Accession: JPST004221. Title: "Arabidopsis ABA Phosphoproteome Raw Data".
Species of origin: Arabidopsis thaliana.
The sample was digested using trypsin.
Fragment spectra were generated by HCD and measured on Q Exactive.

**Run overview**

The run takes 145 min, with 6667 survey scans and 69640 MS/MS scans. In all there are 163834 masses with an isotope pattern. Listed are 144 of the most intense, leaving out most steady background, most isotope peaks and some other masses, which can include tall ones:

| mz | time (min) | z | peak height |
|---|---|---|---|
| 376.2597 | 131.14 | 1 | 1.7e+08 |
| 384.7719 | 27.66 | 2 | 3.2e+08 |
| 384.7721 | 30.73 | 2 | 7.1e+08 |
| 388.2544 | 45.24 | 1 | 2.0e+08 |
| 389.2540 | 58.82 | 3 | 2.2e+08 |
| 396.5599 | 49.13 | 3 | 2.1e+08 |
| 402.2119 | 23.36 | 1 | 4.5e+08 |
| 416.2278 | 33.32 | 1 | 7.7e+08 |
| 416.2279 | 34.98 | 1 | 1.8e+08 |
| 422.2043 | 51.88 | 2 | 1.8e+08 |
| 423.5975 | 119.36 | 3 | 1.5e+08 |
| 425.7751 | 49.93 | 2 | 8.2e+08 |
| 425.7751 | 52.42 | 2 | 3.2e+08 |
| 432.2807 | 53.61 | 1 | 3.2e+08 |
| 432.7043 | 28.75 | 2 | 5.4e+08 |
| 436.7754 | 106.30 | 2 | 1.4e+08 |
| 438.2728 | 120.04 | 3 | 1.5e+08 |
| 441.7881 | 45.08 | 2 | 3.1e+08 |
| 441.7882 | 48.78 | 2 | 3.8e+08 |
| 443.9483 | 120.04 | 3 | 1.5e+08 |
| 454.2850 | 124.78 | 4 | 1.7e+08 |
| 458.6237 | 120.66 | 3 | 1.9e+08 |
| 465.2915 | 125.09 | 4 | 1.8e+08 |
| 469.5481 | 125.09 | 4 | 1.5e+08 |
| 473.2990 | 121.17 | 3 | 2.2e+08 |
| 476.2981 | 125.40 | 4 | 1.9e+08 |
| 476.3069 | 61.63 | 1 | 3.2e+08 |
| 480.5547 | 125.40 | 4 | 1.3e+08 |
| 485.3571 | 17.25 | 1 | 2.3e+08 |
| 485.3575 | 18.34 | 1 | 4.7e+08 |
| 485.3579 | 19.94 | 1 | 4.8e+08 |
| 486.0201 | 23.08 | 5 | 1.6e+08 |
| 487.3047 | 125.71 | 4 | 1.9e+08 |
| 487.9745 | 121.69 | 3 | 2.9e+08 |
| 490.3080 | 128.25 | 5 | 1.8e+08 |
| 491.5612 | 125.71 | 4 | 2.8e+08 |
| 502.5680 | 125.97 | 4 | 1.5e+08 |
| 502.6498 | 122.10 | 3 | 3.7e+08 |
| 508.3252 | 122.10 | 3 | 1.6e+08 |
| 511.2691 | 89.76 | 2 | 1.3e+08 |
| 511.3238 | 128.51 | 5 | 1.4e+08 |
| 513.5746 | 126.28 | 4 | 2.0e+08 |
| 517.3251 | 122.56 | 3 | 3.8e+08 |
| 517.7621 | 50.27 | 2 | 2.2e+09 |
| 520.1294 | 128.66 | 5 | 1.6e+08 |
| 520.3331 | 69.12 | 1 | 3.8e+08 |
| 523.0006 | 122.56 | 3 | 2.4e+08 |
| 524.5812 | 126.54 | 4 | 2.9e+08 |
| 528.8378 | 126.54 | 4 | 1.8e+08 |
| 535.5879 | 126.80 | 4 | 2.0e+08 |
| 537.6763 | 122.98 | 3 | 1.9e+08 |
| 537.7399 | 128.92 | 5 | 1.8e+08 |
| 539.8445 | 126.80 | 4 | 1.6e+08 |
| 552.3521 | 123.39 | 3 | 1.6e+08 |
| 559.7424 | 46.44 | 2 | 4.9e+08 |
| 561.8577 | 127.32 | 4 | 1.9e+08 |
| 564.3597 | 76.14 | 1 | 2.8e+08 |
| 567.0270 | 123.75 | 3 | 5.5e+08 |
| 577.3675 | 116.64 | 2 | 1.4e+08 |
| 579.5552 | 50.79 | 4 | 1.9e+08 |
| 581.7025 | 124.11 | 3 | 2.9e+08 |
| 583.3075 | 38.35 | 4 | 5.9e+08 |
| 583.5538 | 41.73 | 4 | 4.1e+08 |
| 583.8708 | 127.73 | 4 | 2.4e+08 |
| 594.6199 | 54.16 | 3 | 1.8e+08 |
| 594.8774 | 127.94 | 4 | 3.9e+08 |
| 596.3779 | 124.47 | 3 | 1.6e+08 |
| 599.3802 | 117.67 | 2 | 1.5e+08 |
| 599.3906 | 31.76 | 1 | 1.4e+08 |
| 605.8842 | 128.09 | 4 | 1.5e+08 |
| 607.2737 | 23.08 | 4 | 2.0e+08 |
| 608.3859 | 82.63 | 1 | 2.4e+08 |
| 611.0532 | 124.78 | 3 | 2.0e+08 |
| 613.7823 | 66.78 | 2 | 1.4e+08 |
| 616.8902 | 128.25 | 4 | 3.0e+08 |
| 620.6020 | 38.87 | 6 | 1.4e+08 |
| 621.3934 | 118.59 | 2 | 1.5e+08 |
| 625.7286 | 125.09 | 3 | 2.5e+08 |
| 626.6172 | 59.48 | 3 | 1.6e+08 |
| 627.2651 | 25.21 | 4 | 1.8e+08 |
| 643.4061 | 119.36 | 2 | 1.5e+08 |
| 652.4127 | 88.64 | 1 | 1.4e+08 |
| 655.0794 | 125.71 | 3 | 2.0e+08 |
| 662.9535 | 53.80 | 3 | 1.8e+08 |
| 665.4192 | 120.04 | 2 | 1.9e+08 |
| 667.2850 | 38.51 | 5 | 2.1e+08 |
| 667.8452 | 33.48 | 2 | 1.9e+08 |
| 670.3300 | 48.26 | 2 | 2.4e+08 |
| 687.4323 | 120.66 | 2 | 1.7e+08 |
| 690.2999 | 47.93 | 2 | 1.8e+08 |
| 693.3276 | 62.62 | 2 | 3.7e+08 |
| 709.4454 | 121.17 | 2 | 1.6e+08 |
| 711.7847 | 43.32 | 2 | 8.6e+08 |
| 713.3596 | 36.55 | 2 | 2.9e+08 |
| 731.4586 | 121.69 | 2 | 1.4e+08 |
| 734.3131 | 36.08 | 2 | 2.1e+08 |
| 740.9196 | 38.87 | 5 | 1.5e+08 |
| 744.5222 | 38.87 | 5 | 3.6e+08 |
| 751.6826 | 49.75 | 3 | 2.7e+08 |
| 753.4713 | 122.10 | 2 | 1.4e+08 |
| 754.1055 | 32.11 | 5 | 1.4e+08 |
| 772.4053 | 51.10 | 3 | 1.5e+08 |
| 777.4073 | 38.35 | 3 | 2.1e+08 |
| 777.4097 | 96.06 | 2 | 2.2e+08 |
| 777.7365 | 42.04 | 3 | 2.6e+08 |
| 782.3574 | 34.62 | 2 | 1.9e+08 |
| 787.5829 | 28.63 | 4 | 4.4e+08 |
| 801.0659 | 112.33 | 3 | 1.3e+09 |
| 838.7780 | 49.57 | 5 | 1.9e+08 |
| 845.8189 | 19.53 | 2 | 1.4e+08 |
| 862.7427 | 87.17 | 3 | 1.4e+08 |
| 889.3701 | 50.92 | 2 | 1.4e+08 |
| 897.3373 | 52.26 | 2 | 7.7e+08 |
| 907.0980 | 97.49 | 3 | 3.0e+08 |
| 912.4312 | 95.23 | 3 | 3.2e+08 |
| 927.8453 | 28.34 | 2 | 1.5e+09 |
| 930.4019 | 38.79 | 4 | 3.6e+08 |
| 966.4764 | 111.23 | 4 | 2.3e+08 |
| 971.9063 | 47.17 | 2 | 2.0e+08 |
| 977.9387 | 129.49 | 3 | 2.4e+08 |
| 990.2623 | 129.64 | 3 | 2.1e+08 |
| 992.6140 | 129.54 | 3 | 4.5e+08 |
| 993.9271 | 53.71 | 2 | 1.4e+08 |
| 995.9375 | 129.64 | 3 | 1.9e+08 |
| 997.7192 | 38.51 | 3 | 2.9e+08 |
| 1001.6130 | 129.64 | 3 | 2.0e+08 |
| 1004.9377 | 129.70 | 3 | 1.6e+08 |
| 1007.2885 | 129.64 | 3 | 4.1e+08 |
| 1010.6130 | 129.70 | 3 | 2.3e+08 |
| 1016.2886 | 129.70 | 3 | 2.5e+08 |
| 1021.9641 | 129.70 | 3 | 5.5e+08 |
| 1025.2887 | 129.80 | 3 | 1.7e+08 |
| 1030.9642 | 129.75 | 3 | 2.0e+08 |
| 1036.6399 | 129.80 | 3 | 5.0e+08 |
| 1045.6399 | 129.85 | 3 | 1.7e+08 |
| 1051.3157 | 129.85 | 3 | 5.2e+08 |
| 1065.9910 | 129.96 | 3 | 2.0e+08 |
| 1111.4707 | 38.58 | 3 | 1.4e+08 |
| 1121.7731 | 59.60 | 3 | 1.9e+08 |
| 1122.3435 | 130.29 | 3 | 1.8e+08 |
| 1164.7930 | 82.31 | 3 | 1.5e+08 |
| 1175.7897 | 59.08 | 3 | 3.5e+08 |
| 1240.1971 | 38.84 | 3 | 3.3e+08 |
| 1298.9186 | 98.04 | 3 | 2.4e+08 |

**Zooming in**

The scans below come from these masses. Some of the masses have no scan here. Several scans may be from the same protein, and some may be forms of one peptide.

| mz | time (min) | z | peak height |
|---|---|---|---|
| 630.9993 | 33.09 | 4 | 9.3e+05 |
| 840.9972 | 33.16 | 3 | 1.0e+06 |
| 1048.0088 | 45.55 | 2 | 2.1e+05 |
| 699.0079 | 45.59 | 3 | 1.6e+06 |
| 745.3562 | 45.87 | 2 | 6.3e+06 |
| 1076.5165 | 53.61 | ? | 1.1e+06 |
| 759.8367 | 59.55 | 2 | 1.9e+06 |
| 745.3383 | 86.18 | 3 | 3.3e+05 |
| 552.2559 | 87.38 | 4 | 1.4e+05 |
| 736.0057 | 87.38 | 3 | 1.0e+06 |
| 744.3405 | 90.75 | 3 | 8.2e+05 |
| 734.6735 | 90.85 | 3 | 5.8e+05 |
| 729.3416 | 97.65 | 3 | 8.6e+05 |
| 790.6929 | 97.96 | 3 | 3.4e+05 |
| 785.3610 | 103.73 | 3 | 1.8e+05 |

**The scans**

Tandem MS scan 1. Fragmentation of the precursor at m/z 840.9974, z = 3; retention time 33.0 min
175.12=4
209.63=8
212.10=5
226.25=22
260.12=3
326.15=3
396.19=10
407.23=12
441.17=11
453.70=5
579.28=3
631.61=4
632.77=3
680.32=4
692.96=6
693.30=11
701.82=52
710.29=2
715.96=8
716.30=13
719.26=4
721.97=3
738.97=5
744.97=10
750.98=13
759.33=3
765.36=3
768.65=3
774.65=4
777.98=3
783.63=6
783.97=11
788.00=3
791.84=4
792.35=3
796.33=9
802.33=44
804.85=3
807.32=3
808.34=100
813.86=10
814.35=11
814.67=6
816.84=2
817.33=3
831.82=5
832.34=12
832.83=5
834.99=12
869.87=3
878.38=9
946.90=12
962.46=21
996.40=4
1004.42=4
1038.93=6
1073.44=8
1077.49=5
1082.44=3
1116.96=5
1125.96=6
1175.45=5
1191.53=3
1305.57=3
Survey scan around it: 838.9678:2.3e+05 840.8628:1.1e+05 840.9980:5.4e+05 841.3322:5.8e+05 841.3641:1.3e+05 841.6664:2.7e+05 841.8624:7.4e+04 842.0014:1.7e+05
Proposed peptide: TASSS[Phospho]DHESQFSAAEDEEDSRR
Confidence in the match: 90%
Other contenders: TASS[Phospho]SDHESQFSAAEDEEDSRR (confidence 10%)
Localization is not certain.
Marked peaks under the best match:
175.12=4 = y1
209.63=8 = y3²⁺
212.10=5 = n/a
226.25=22 = n/a
260.12=3 = b3
326.15=3 = n/a
396.19=10 = y6²⁺
407.23=12 = n/a
441.17=11 = n/a
453.70=5 = y7²⁺
579.28=3 = n/a
631.61=4 = n/a
632.77=3 = y11²⁺
680.32=4 = n/a
692.96=6 = n/a
693.30=11 = n/a
701.82=52 = n/a
710.29=2 = n/a
715.96=8 = n/a
716.30=13 = n/a
719.26=4 = n/a
721.97=3 = n/a
738.97=5 = n/a
744.97=10 = n/a
750.98=13 = n/a
759.33=3 = n/a
765.36=3 = n/a
768.65=3 = n/a
774.65=4 = n/a
777.98=3 = n/a
783.63=6 = y20³⁺
783.97=11 = y20³⁺ iso1
788.00=3 = n/a
791.84=4 = n/a
792.35=3 = n/a
796.33=9 = n/a
802.33=44 = n/a
804.85=3 = y14-H2O²⁺
807.32=3 = y21³⁺
808.34=100 = precursor-H3PO4³⁺
813.86=10 = y14²⁺
814.35=11 = y14²⁺ iso1
814.67=6 = n/a
816.84=2 = n/a
817.33=3 = n/a
831.82=5 = n/a
832.34=12 = n/a
832.83=5 = n/a
834.99=12 = precursor-H2O³⁺
869.87=3 = n/a
878.38=9 = y15²⁺
946.90=12 = y16²⁺
962.46=21 = n/a
996.40=4 = n/a
1004.42=4 = y17²⁺
1038.93=6 = y18-H3PO4²⁺
1073.44=8 = n/a
1077.49=5 = n/a
1082.44=3 = y19-H3PO4²⁺
1116.96=5 = n/a
1125.96=6 = y20-H3PO4²⁺
1175.45=5 = n/a
1191.53=3 = n/a
1305.57=3 = n/a

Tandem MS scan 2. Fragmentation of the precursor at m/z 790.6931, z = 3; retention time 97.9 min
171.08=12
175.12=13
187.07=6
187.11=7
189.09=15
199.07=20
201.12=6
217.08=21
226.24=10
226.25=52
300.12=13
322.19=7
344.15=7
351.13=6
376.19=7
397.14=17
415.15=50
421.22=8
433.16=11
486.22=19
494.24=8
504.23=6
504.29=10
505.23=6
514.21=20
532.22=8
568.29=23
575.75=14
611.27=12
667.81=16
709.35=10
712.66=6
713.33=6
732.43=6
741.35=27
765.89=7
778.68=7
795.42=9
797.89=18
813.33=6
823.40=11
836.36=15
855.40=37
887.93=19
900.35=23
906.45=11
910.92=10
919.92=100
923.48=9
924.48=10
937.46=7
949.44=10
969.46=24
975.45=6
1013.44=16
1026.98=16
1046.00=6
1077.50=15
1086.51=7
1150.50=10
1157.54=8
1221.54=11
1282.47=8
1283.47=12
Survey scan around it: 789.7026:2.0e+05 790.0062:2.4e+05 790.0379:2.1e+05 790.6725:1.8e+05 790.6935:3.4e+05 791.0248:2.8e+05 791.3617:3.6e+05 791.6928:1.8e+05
Proposed peptide: ESTDVEDLFIAHISGM[Oxidation]DTM[Oxidation]AR
Confidence in the match: 99%
Marked peaks:
171.08=12 = n/a
175.12=13 = y1
187.07=6 = n/a
187.11=7 = n/a
189.09=15 = a2
199.07=20 = b2-H2O
201.12=6 = internal-IS
217.08=21 = b2
226.24=10 = n/a
226.25=52 = n/a
300.12=13 = b3-H2O
322.19=7 = internal-IAH
344.15=7 = internal-DVE
351.13=6 = n/a
376.19=7 = internal-DLF
397.14=17 = n/a
415.15=50 = b4-H2O
421.22=8 = n/a
433.16=11 = b4
486.22=19 = n/a
494.24=8 = y4
504.23=6 = a5
504.29=10 = n/a
505.23=6 = internal-EDLF
514.21=20 = b5-H2O
532.22=8 = b5
568.29=23 = n/a
575.75=14 = y10²⁺
611.27=12 = y11²⁺
667.81=16 = y12²⁺
709.35=10 = y13-CH4SO²⁺
712.66=6 = n/a
713.33=6 = n/a
732.43=6 = n/a
741.35=27 = y13²⁺
765.89=7 = y14-CH4SO²⁺
778.68=7 = n/a
795.42=9 = n/a
797.89=18 = y14²⁺
813.33=6 = y7
823.40=11 = y15-CH4SO²⁺
836.36=15 = y8-CH4SO
855.40=37 = y15²⁺
887.93=19 = y16-CH4SO²⁺
900.35=23 = y8
906.45=11 = n/a
910.92=10 = y16-H2O²⁺
919.92=100 = y16²⁺
923.48=9 = n/a
924.48=10 = n/a
937.46=7 = y17-CH4SO²⁺
949.44=10 = y9-CH4SO
969.46=24 = y17²⁺
975.45=6 = n/a
1013.44=16 = y9
1026.98=16 = y18²⁺
1046.00=6 = n/a
1077.50=15 = y19²⁺
1086.51=7 = y10-CH4SO
1150.50=10 = y10
1157.54=8 = y11-CH4SO
1221.54=11 = y11
1282.47=8 = n/a
1283.47=12 = n/a

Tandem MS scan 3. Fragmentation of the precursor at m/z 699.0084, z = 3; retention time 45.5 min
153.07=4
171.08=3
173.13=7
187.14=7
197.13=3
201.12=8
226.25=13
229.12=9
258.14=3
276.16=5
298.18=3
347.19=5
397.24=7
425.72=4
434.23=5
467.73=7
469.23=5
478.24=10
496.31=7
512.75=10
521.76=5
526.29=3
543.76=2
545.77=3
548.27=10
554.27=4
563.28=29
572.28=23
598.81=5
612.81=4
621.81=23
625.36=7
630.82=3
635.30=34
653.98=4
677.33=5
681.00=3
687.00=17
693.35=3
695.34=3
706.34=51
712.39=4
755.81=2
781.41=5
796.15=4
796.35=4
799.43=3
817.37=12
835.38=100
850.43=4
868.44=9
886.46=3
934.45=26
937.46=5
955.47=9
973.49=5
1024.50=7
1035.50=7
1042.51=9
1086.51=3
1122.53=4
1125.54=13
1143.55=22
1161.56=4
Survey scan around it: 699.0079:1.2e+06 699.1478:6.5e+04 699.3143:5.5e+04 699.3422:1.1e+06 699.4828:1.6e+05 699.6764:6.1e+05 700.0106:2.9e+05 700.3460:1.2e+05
Proposed peptide: VPTVVESSSSSTVEASNSAEK
Confidence in the match: 99%
Marked peaks:
153.07=4 = n/a
171.08=3 = n/a
173.13=7 = internal-TV-CO
187.14=7 = n/a
197.13=3 = b2
201.12=8 = internal-TV
226.25=13 = n/a
229.12=9 = internal-VE
258.14=3 = y2-H2O
276.16=5 = y2
298.18=3 = b3
347.19=5 = y3
397.24=7 = b4
425.72=4 = n/a
434.23=5 = y4
467.73=7 = y9²⁺
469.23=5 = n/a
478.24=10 = n/a
496.31=7 = b5
512.75=10 = n/a
521.76=5 = n/a
526.29=3 = internal-PTVVE
543.76=2 = n/a
545.77=3 = n/a
548.27=10 = y5
554.27=4 = n/a
563.28=29 = n/a
572.28=23 = n/a
598.81=5 = n/a
612.81=4 = n/a
621.81=23 = n/a
625.36=7 = b6
630.82=3 = n/a
635.30=34 = y6
653.98=4 = n/a
677.33=5 = n/a
681.00=3 = n/a
687.00=17 = n/a
693.35=3 = n/a
695.34=3 = n/a
706.34=51 = y7
712.39=4 = b7
755.81=2 = n/a
781.41=5 = b8-H2O
796.15=4 = n/a
796.35=4 = n/a
799.43=3 = n/a
817.37=12 = y8-H2O
835.38=100 = y8
850.43=4 = n/a
868.44=9 = b9-H2O
886.46=3 = b9
934.45=26 = y9
937.46=5 = n/a
955.47=9 = b10-H2O
973.49=5 = b10
1024.50=7 = n/a
1035.50=7 = y10
1042.51=9 = b11-H2O
1086.51=3 = n/a
1122.53=4 = y11
1125.54=13 = n/a
1143.55=22 = b12-H2O
1161.56=4 = b12

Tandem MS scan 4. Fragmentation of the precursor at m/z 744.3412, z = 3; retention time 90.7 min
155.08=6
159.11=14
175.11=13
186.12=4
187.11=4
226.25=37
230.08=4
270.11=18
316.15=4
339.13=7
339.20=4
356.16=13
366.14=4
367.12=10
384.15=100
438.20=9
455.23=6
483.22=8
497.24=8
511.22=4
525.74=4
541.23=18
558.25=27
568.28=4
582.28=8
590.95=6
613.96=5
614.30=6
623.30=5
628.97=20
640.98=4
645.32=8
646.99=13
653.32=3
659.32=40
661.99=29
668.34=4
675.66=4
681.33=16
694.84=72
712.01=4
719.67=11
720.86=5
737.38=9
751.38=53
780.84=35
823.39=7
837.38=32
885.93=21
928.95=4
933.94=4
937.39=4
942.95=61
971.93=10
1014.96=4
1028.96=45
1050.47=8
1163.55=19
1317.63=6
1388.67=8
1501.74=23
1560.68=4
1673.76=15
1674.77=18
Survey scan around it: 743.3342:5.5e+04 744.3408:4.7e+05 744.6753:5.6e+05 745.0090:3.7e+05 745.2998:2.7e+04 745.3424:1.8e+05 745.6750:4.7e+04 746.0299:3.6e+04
Proposed peptide: no reliable match

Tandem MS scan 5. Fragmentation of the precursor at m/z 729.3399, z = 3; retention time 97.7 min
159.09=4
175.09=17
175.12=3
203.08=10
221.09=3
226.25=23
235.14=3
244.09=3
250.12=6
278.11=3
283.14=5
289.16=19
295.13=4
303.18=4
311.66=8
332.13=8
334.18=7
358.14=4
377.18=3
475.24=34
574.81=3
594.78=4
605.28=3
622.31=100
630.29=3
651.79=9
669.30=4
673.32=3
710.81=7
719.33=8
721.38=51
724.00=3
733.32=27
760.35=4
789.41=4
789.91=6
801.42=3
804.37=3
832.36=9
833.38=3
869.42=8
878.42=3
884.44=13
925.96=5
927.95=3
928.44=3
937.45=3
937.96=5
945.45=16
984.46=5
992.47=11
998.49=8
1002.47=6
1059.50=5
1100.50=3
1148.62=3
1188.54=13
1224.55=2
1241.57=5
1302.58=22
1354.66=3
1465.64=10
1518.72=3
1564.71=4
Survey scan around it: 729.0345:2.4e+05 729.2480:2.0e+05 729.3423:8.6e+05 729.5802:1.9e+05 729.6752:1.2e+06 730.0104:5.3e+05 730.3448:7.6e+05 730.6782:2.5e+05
Proposed peptide: AMEVTHYLGGENYVFWGGR
Confidence in the match: 99%
Marked peaks:
159.09=4 = immonium W
175.09=17 = a2
175.12=3 = y1
203.08=10 = b2
221.09=3 = n/a
226.25=23 = n/a
235.14=3 = n/a
244.09=3 = internal-EN
250.12=6 = internal-NY-CO
278.11=3 = internal-NY
283.14=5 = n/a
289.16=19 = y3
295.13=4 = n/a
303.18=4 = n/a
311.66=8 = y5²⁺
332.13=8 = b3
334.18=7 = internal-YLG
358.14=4 = internal-GGEN
377.18=3 = internal-NYV
475.24=34 = y4
574.81=3 = n/a
594.78=4 = b11²⁺
605.28=3 = y5-NH3
622.31=100 = y5
630.29=3 = n/a
651.79=9 = b12²⁺
669.30=4 = b6
673.32=3 = n/a
710.81=7 = n/a
719.33=8 = n/a
721.38=51 = y6
724.00=3 = n/a
733.32=27 = b13²⁺
760.35=4 = n/a
789.41=4 = n/a
789.91=6 = n/a
801.42=3 = n/a
804.37=3 = a7
832.36=9 = b7
833.38=3 = n/a
869.42=8 = y15-H2O²⁺
878.42=3 = y15²⁺
884.44=13 = y7
925.96=5 = n/a
927.95=3 = y16²⁺
928.44=3 = n/a
937.45=3 = n/a
937.96=5 = n/a
945.45=16 = b8
984.46=5 = b9-H2O
992.47=11 = y17²⁺
998.49=8 = y8
1002.47=6 = b9
1059.50=5 = b10
1100.50=3 = n/a
1148.62=3 = n/a
1188.54=13 = b11
1224.55=2 = y11-NH3
1241.57=5 = y11
1302.58=22 = b12
1354.66=3 = y12
1465.64=10 = b13
1518.72=3 = n/a
1564.71=4 = b14

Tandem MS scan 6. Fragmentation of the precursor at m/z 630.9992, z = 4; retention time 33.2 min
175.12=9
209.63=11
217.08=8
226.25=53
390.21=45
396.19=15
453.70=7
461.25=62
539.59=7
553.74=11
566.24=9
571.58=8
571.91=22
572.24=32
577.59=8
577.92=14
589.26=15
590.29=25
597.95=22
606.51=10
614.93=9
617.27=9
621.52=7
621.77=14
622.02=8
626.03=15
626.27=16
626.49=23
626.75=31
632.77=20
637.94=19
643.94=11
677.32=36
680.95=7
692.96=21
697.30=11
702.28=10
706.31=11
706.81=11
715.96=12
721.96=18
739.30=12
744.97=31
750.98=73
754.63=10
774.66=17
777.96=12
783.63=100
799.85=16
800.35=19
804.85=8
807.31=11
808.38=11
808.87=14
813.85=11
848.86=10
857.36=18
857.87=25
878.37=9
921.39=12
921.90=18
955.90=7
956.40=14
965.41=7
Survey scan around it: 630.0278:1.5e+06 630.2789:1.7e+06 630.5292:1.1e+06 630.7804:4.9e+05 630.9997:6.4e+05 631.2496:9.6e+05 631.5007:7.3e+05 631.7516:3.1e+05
Proposed peptide: TAS[Phospho]SSDHESQFSAAEDEEDSRR
Confidence in the match: 30%
Other contenders: TASS[Phospho]SDHESQFSAAEDEEDSRR (confidence 25%); TASSS[Phospho]DHESQFSAAEDEEDSRR (confidence 25%); T[Phospho]ASSSDHESQFSAAEDEEDSRR (confidence 20%)
Localization is not certain.
Marked peaks under the best match:
175.12=9 = y1
209.63=11 = y3²⁺
217.08=8 = n/a
226.25=53 = n/a
390.21=45 = n/a
396.19=15 = y6²⁺
453.70=7 = y7²⁺
461.25=62 = n/a
539.59=7 = n/a
553.74=11 = y9²⁺
566.24=9 = n/a
571.58=8 = n/a
571.91=22 = n/a
572.24=32 = n/a
577.59=8 = n/a
577.92=14 = n/a
589.26=15 = y10²⁺
590.29=25 = n/a
597.95=22 = n/a
606.51=10 = precursor-H3PO4⁴⁺
614.93=9 = n/a
617.27=9 = n/a
621.52=7 = n/a
621.77=14 = n/a
622.02=8 = n/a
626.03=15 = n/a
626.27=16 = n/a
626.49=23 = precursor-H2O⁴⁺
626.75=31 = precursor-NH3⁴⁺
632.77=20 = y11²⁺
637.94=19 = n/a
643.94=11 = n/a
677.32=36 = n/a
680.95=7 = n/a
692.96=21 = n/a
697.30=11 = y12-H2O²⁺
702.28=10 = n/a
706.31=11 = y12²⁺
706.81=11 = y12²⁺ iso1
715.96=12 = n/a
721.96=18 = n/a
739.30=12 = n/a
744.97=31 = n/a
750.98=73 = n/a
754.63=10 = n/a
774.66=17 = n/a
777.96=12 = n/a
783.63=100 = y20³⁺
799.85=16 = n/a
800.35=19 = n/a
804.85=8 = y14-H2O²⁺
807.31=11 = y21³⁺
808.38=11 = n/a
808.87=14 = n/a
813.85=11 = y14²⁺
848.86=10 = n/a
857.36=18 = n/a
857.87=25 = n/a
878.37=9 = y15²⁺
921.39=12 = n/a
921.90=18 = n/a
955.90=7 = n/a
956.40=14 = n/a
965.41=7 = n/a

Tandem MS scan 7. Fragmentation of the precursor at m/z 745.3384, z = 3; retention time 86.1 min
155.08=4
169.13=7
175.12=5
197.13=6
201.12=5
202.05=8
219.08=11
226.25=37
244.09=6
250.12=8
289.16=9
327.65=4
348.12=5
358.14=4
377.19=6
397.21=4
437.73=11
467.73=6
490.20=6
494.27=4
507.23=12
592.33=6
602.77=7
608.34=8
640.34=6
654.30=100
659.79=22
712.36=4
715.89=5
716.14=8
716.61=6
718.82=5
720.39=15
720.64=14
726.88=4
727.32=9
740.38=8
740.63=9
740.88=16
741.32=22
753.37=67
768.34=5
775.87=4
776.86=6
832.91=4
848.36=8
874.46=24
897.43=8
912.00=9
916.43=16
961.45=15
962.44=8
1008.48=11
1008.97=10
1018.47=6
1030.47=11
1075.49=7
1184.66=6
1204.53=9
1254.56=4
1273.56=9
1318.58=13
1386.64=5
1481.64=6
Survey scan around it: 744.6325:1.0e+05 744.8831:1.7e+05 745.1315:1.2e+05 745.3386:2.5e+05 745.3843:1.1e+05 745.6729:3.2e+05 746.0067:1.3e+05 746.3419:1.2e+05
Proposed peptide: AM[Oxidation]EVTHYLGGENYVFW[Dioxidation]GGR
Confidence in the match: 90%
Marked peaks:
155.08=4 = b2-CH4SO
169.13=7 = n/a
175.12=5 = y1
197.13=6 = n/a
201.12=5 = internal-VT
202.05=8 = n/a
219.08=11 = b2
226.25=37 = n/a
244.09=6 = internal-EN
250.12=8 = n/a
289.16=9 = y3
327.65=4 = y5²⁺
348.12=5 = b3
358.14=4 = internal-GGEN
377.19=6 = y6²⁺
397.21=4 = n/a
437.73=11 = n/a
467.73=6 = n/a
490.20=6 = y4-NH3
494.27=4 = n/a
507.23=12 = y4
592.33=6 = n/a
602.77=7 = b11²⁺
608.34=8 = n/a
640.34=6 = n/a
654.30=100 = y5
659.79=22 = b12²⁺
712.36=4 = n/a
715.89=5 = n/a
716.14=8 = n/a
716.61=6 = n/a
718.82=5 = n/a
720.39=15 = n/a
720.64=14 = n/a
726.88=4 = n/a
727.32=9 = n/a
740.38=8 = n/a
740.63=9 = n/a
740.88=16 = n/a
741.32=22 = b13²⁺
753.37=67 = y6
768.34=5 = n/a
775.87=4 = n/a
776.86=6 = n/a
832.91=4 = n/a
848.36=8 = b7
874.46=24 = n/a
897.43=8 = n/a
912.00=9 = n/a
916.43=16 = y7
961.45=15 = b8
962.44=8 = n/a
1008.48=11 = n/a
1008.97=10 = n/a
1018.47=6 = b9
1030.47=11 = y8
1075.49=7 = b10
1184.66=6 = n/a
1204.53=9 = b11
1254.56=4 = n/a
1273.56=9 = y11
1318.58=13 = b12
1386.64=5 = y12
1481.64=6 = b13

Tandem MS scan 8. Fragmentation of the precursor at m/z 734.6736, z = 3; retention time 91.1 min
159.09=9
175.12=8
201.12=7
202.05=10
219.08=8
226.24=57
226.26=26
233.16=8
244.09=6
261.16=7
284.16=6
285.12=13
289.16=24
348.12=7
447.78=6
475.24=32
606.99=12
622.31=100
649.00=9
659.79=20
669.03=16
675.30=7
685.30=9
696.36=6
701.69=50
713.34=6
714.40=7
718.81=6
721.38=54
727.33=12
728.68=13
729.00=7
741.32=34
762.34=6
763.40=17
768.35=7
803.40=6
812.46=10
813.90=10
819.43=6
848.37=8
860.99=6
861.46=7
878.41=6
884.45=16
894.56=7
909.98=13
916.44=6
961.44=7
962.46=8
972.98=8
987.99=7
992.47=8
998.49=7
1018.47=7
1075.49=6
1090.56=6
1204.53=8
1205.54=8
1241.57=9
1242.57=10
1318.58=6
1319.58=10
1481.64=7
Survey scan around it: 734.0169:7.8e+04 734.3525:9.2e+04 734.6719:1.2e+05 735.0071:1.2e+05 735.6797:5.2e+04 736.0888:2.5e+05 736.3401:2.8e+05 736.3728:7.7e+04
Compared with scan 5, the neutral mass is about 16.00 Da heavier. Shared peaks include that scan's y4, y5, y6, y7, y8, y11, y15²⁺ and y17²⁺. Moved by the same mass: scan 5's b2 to 219.08, b3 to 348.12, b6 to 685.30, b7 to 848.37, b8 to 961.44.
Proposed peptide: AM[Oxidation]EVTHYLGGENYVFWGGR
Confidence in the match: 99%
Marked peaks:
159.09=9 = immonium W
175.12=8 = y1
201.12=7 = internal-VT
202.05=10 = n/a
219.08=8 = b2
226.24=57 = n/a
226.26=26 = n/a
233.16=8 = n/a
244.09=6 = internal-EN
261.16=7 = n/a
284.16=6 = n/a
285.12=13 = n/a
289.16=24 = y3
348.12=7 = b3
447.78=6 = n/a
475.24=32 = y4
606.99=12 = n/a
622.31=100 = y5
649.00=9 = n/a
659.79=20 = b12²⁺
669.03=16 = n/a
675.30=7 = n/a
685.30=9 = b6
696.36=6 = n/a
701.69=50 = n/a
713.34=6 = precursor-CH4SO³⁺
714.40=7 = n/a
718.81=6 = n/a
721.38=54 = y6
727.33=12 = n/a
728.68=13 = n/a
729.00=7 = precursor-NH3³⁺
741.32=34 = b13²⁺
762.34=6 = n/a
763.40=17 = n/a
768.35=7 = n/a
803.40=6 = n/a
812.46=10 = n/a
813.90=10 = n/a
819.43=6 = n/a
848.37=8 = b7
860.99=6 = n/a
861.46=7 = n/a
878.41=6 = y15²⁺
884.45=16 = y7
894.56=7 = n/a
909.98=13 = n/a
916.44=6 = n/a
961.44=7 = b8
962.46=8 = b8 iso1
972.98=8 = n/a
987.99=7 = n/a
992.47=8 = y17²⁺
998.49=7 = y8
1018.47=7 = b9
1075.49=6 = b10
1090.56=6 = n/a
1204.53=8 = b11
1205.54=8 = b11 iso1
1241.57=9 = y11
1242.57=10 = y11 iso1
1318.58=6 = b12
1319.58=10 = b12 iso1
1481.64=7 = b13

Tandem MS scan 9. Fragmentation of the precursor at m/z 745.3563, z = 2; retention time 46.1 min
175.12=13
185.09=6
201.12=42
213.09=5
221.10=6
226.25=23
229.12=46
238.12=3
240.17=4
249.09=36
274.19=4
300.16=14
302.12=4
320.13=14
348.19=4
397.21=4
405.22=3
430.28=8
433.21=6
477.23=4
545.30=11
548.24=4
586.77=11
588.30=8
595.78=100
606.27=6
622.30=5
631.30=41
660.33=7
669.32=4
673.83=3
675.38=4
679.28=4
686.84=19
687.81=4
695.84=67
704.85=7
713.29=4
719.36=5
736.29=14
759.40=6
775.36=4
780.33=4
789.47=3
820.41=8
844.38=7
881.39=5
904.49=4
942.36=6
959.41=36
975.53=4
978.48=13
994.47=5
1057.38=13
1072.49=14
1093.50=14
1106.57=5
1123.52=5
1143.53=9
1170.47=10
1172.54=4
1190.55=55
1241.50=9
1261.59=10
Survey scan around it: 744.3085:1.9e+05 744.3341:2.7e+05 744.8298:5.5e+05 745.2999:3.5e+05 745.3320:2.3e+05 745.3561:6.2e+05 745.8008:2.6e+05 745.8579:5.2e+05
Proposed peptide: DIAPDGTTLEESNK
Confidence in the match: 99%
Marked peaks:
175.12=13 = n/a
185.09=6 = internal-PD-CO
201.12=42 = a2
213.09=5 = internal-PD
221.10=6 = n/a
226.25=23 = n/a
229.12=46 = b2
238.12=3 = n/a
240.17=4 = n/a
249.09=36 = n/a
274.19=4 = n/a
300.16=14 = b3
302.12=4 = n/a
320.13=14 = n/a
348.19=4 = y3
397.21=4 = b4
405.22=3 = n/a
430.28=8 = n/a
433.21=6 = n/a
477.23=4 = y4
545.30=11 = n/a
548.24=4 = n/a
586.77=11 = y11-H2O²⁺
588.30=8 = n/a
595.78=100 = y11²⁺
606.27=6 = y5
622.30=5 = y12-H2O²⁺
631.30=41 = y12²⁺
660.33=7 = n/a
669.32=4 = n/a
673.83=3 = n/a
675.38=4 = n/a
679.28=4 = n/a
686.84=19 = n/a
687.81=4 = n/a
695.84=67 = n/a
704.85=7 = n/a
713.29=4 = n/a
719.36=5 = y6
736.29=14 = n/a
759.40=6 = n/a
775.36=4 = n/a
780.33=4 = n/a
789.47=3 = n/a
820.41=8 = y7
844.38=7 = n/a
881.39=5 = n/a
904.49=4 = n/a
942.36=6 = n/a
959.41=36 = n/a
975.53=4 = n/a
978.48=13 = y9
994.47=5 = n/a
1057.38=13 = n/a
1072.49=14 = n/a
1093.50=14 = y10
1106.57=5 = n/a
1123.52=5 = n/a
1143.53=9 = n/a
1170.47=10 = n/a
1172.54=4 = y11-H2O
1190.55=55 = y11
1241.50=9 = n/a
1261.59=10 = y12

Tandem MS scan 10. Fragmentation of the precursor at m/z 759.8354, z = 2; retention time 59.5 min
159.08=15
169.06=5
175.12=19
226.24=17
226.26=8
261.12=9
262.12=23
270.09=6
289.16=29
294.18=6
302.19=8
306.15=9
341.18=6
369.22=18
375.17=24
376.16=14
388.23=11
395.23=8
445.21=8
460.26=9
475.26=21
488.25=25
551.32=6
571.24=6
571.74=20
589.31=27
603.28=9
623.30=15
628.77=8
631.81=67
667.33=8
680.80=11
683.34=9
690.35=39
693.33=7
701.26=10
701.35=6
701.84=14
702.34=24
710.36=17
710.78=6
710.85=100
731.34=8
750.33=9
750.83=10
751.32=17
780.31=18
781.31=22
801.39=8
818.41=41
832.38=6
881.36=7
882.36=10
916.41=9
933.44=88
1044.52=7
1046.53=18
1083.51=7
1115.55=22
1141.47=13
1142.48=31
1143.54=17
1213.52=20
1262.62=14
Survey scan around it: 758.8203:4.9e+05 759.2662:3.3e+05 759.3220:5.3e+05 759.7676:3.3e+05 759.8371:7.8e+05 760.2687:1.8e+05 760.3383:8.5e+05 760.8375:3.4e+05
Proposed peptide: SAFS[Phospho]LDQTNSVNR
Confidence in the match: 99%
Marked peaks:
159.08=15 = b2
169.06=5 = n/a
175.12=19 = y1
226.24=17 = n/a
226.26=8 = n/a
261.12=9 = n/a
262.12=23 = n/a
270.09=6 = n/a
289.16=29 = y2
294.18=6 = n/a
302.19=8 = n/a
306.15=9 = b3
341.18=6 = n/a
369.22=18 = n/a
375.17=24 = b4-H3PO4
376.16=14 = n/a
388.23=11 = y3
395.23=8 = n/a
445.21=8 = n/a
460.26=9 = n/a
475.26=21 = y4
488.25=25 = b5-H3PO4
551.32=6 = n/a
571.24=6 = n/a
571.74=20 = n/a
589.31=27 = y5
603.28=9 = b6-H3PO4
623.30=15 = n/a
628.77=8 = n/a
631.81=67 = y11-H3PO4²⁺
667.33=8 = y12-H3PO4²⁺
680.80=11 = y11²⁺
683.34=9 = n/a
690.35=39 = y6
693.33=7 = n/a
701.26=10 = b6
701.35=6 = n/a
701.84=14 = n/a
702.34=24 = n/a
710.36=17 = n/a
710.78=6 = n/a
710.85=100 = precursor-H3PO4²⁺
731.34=8 = b7-H3PO4
750.33=9 = n/a
750.83=10 = precursor-H2O²⁺
751.32=17 = precursor-NH3²⁺
780.31=18 = n/a
781.31=22 = n/a
801.39=8 = y7-NH3
818.41=41 = y7
832.38=6 = b8-H3PO4
881.36=7 = n/a
882.36=10 = n/a
916.41=9 = y8-NH3
933.44=88 = y8
1044.52=7 = n/a
1046.53=18 = y9
1083.51=7 = n/a
1115.55=22 = y10-H3PO4
1141.47=13 = n/a
1142.48=31 = n/a
1143.54=17 = n/a
1213.52=20 = y10
1262.62=14 = y11-H3PO4

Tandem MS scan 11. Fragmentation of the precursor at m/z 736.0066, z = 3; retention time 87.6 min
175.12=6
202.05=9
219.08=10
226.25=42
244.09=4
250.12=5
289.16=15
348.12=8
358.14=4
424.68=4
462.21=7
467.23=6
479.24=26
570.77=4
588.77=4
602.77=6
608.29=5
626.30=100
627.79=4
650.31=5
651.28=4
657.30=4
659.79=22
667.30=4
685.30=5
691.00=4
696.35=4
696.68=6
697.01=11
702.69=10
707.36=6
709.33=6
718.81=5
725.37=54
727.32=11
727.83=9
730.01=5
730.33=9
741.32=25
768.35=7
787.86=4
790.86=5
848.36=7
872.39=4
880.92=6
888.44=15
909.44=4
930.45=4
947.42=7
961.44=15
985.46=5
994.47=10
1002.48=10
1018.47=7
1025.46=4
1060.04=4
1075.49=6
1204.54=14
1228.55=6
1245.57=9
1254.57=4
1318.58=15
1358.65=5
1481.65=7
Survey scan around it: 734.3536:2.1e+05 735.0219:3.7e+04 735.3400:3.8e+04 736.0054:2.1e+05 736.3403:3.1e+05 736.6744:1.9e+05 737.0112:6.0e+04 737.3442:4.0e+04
Against scan 8, the neutral mass is about 4.00 Da heavier. Shared peaks include scan 8's b10, b11, b12, b12²⁺, b13, b13²⁺, y1 and y3. Moved by the same mass: that scan's y4 to 479.24, y5 to 626.30, y6 to 725.37, y7 to 888.44, y8 to 1002.48.
Proposed peptide: AM[Oxidation]EVTHYLGGENYVFW[Trp->Kynurenin]GGR
Confidence in the match: 90%
Marked peaks:
175.12=6 = y1
202.05=9 = n/a
219.08=10 = b2
226.25=42 = n/a
244.09=4 = internal-EN
250.12=5 = n/a
289.16=15 = y3
348.12=8 = b3
358.14=4 = internal-GGEN
424.68=4 = b7²⁺
462.21=7 = y4-NH3
467.23=6 = internal-EVTH
479.24=26 = y4
570.77=4 = n/a
588.77=4 = n/a
602.77=6 = b11²⁺
608.29=5 = n/a
626.30=100 = y5
627.79=4 = n/a
650.31=5 = n/a
651.28=4 = b12-NH3²⁺
657.30=4 = a6
659.79=22 = b12²⁺
667.30=4 = b6-H2O
685.30=5 = b6
691.00=4 = n/a
696.35=4 = n/a
696.68=6 = n/a
697.01=11 = n/a
702.69=10 = n/a
707.36=6 = n/a
709.33=6 = n/a
718.81=5 = n/a
725.37=54 = y6
727.32=11 = n/a
727.83=9 = n/a
730.01=5 = precursor-H2O³⁺
730.33=9 = precursor-NH3³⁺
741.32=25 = b13²⁺
768.35=7 = n/a
787.86=4 = n/a
790.86=5 = b14²⁺
848.36=7 = b7
872.39=4 = n/a
880.92=6 = n/a
888.44=15 = y7
909.44=4 = n/a
930.45=4 = n/a
947.42=7 = n/a
961.44=15 = b8
985.46=5 = y8-NH3
994.47=10 = y17²⁺
1002.48=10 = y8
1018.47=7 = b9
1025.46=4 = n/a
1060.04=4 = n/a
1075.49=6 = b10
1204.54=14 = b11
1228.55=6 = y11-NH3
1245.57=9 = y11
1254.57=4 = n/a
1318.58=15 = b12
1358.65=5 = y12
1481.65=7 = b13

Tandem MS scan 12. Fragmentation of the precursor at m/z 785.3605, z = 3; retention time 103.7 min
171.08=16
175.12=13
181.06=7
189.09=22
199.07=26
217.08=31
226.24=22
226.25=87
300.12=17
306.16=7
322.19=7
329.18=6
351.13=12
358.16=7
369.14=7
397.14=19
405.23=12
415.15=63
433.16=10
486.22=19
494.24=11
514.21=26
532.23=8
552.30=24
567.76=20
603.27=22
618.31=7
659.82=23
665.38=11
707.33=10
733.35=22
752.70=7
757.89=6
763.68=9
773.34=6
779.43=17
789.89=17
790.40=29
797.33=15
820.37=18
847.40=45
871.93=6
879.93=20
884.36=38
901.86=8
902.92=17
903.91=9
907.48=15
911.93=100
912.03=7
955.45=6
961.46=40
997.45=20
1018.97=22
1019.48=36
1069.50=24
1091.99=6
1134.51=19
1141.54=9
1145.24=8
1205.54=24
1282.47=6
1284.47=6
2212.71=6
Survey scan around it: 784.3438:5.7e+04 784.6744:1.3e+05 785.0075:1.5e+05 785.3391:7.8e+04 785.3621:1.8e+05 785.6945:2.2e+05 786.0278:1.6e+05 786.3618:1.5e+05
Against scan 2, this peptide measures about 16.00 Da lighter. The peaks in common include that scan's b2, b4, b5, y1 and y4. Moved by the same mass, divided by the ion's charge: scan 2's y7 to 797.33, y8 to 884.36, y9 to 997.45, y10 to 1134.51, y10²⁺ to 567.76.
Proposed peptide: ESTDVEDLFIAHISGMDTM[Oxidation]AR
Confidence in the match: 95%
Marked peaks:
171.08=16 = n/a
175.12=13 = y1
181.06=7 = n/a
189.09=22 = a2
199.07=26 = b2-H2O
217.08=31 = b2
226.24=22 = n/a
226.25=87 = n/a
300.12=17 = b3-H2O
306.16=7 = n/a
322.19=7 = internal-IAH
329.18=6 = n/a
351.13=12 = n/a
358.16=7 = internal-EDL
369.14=7 = n/a
397.14=19 = n/a
405.23=12 = n/a
415.15=63 = b4-H2O
433.16=10 = b4
486.22=19 = n/a
494.24=11 = y4
514.21=26 = b5-H2O
532.23=8 = b5
552.30=24 = n/a
567.76=20 = y10²⁺
603.27=22 = y11²⁺
618.31=7 = n/a
659.82=23 = y12²⁺
665.38=11 = n/a
707.33=10 = n/a
733.35=22 = y13²⁺
752.70=7 = n/a
757.89=6 = y14-CH4SO²⁺
763.68=9 = n/a
773.34=6 = n/a
779.43=17 = n/a
789.89=17 = y14²⁺
790.40=29 = y14²⁺ iso1
797.33=15 = y7
820.37=18 = n/a
847.40=45 = y15²⁺
871.93=6 = n/a
879.93=20 = y16-CH4SO²⁺
884.36=38 = y8
901.86=8 = n/a
902.92=17 = y16-H2O²⁺
903.91=9 = n/a
907.48=15 = n/a
911.93=100 = y16²⁺
912.03=7 = n/a
955.45=6 = n/a
961.46=40 = y17²⁺
997.45=20 = y9
1018.97=22 = y18²⁺
1019.48=36 = y18²⁺ iso1
1069.50=24 = y19²⁺
1091.99=6 = n/a
1134.51=19 = y10
1141.54=9 = y11-CH4SO
1145.24=8 = n/a
1205.54=24 = y11
1282.47=6 = n/a
1284.47=6 = n/a
2212.71=6 = n/a

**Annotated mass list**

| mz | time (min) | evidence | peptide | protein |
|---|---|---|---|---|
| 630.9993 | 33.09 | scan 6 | TAS[Phospho]SSDHESQFSAAEDEEDSRR (site uncertain) | EDR2 |
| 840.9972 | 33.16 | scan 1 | TASSS[Phospho]DHESQFSAAEDEEDSRR (site uncertain) | EDR2 |
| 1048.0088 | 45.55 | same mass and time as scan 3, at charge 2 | VPTVVESSSSSTVEASNSAEK | RH38 |
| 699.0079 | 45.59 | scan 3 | VPTVVESSSSSTVEASNSAEK | RH38 |
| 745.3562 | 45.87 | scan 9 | DIAPDGTTLEESNK | XYLA |
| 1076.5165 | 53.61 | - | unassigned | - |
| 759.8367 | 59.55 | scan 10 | SAFS[Phospho]LDQTNSVNR | EDR2 |
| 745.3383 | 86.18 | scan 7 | AM[Oxidation]EVTHYLGGENYVFW[Dioxidation]GGR | XYLA |
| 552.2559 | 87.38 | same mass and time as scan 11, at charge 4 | AM[Oxidation]EVTHYLGGENYVFW[Trp->Kynurenin]GGR | XYLA |
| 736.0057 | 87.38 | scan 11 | AM[Oxidation]EVTHYLGGENYVFW[Trp->Kynurenin]GGR | XYLA |
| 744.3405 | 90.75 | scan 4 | unassigned | - |
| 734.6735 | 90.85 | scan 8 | AM[Oxidation]EVTHYLGGENYVFWGGR | XYLA |
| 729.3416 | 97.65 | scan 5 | AMEVTHYLGGENYVFWGGR | XYLA |
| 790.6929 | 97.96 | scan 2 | ESTDVEDLFIAHISGM[Oxidation]DTM[Oxidation]AR | XYLA |
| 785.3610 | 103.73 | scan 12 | ESTDVEDLFIAHISGMDTM[Oxidation]AR | XYLA |

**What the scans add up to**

- Scans 1, 6 and 10: 2 peptides of Protein ENHANCED DISEASE RESISTANCE 2 (EDR2, F4JSE7). These scans cover residues 137-158 and 425-437 of its 718 residues.
- Scans 2, 5, 7, 8, 9, 11 and 12: 3 peptides of Xylose isomerase (XYLA, Q9FKK7). These scans cover residues 145-158, 214-232 and 386-406 of its 477 residues.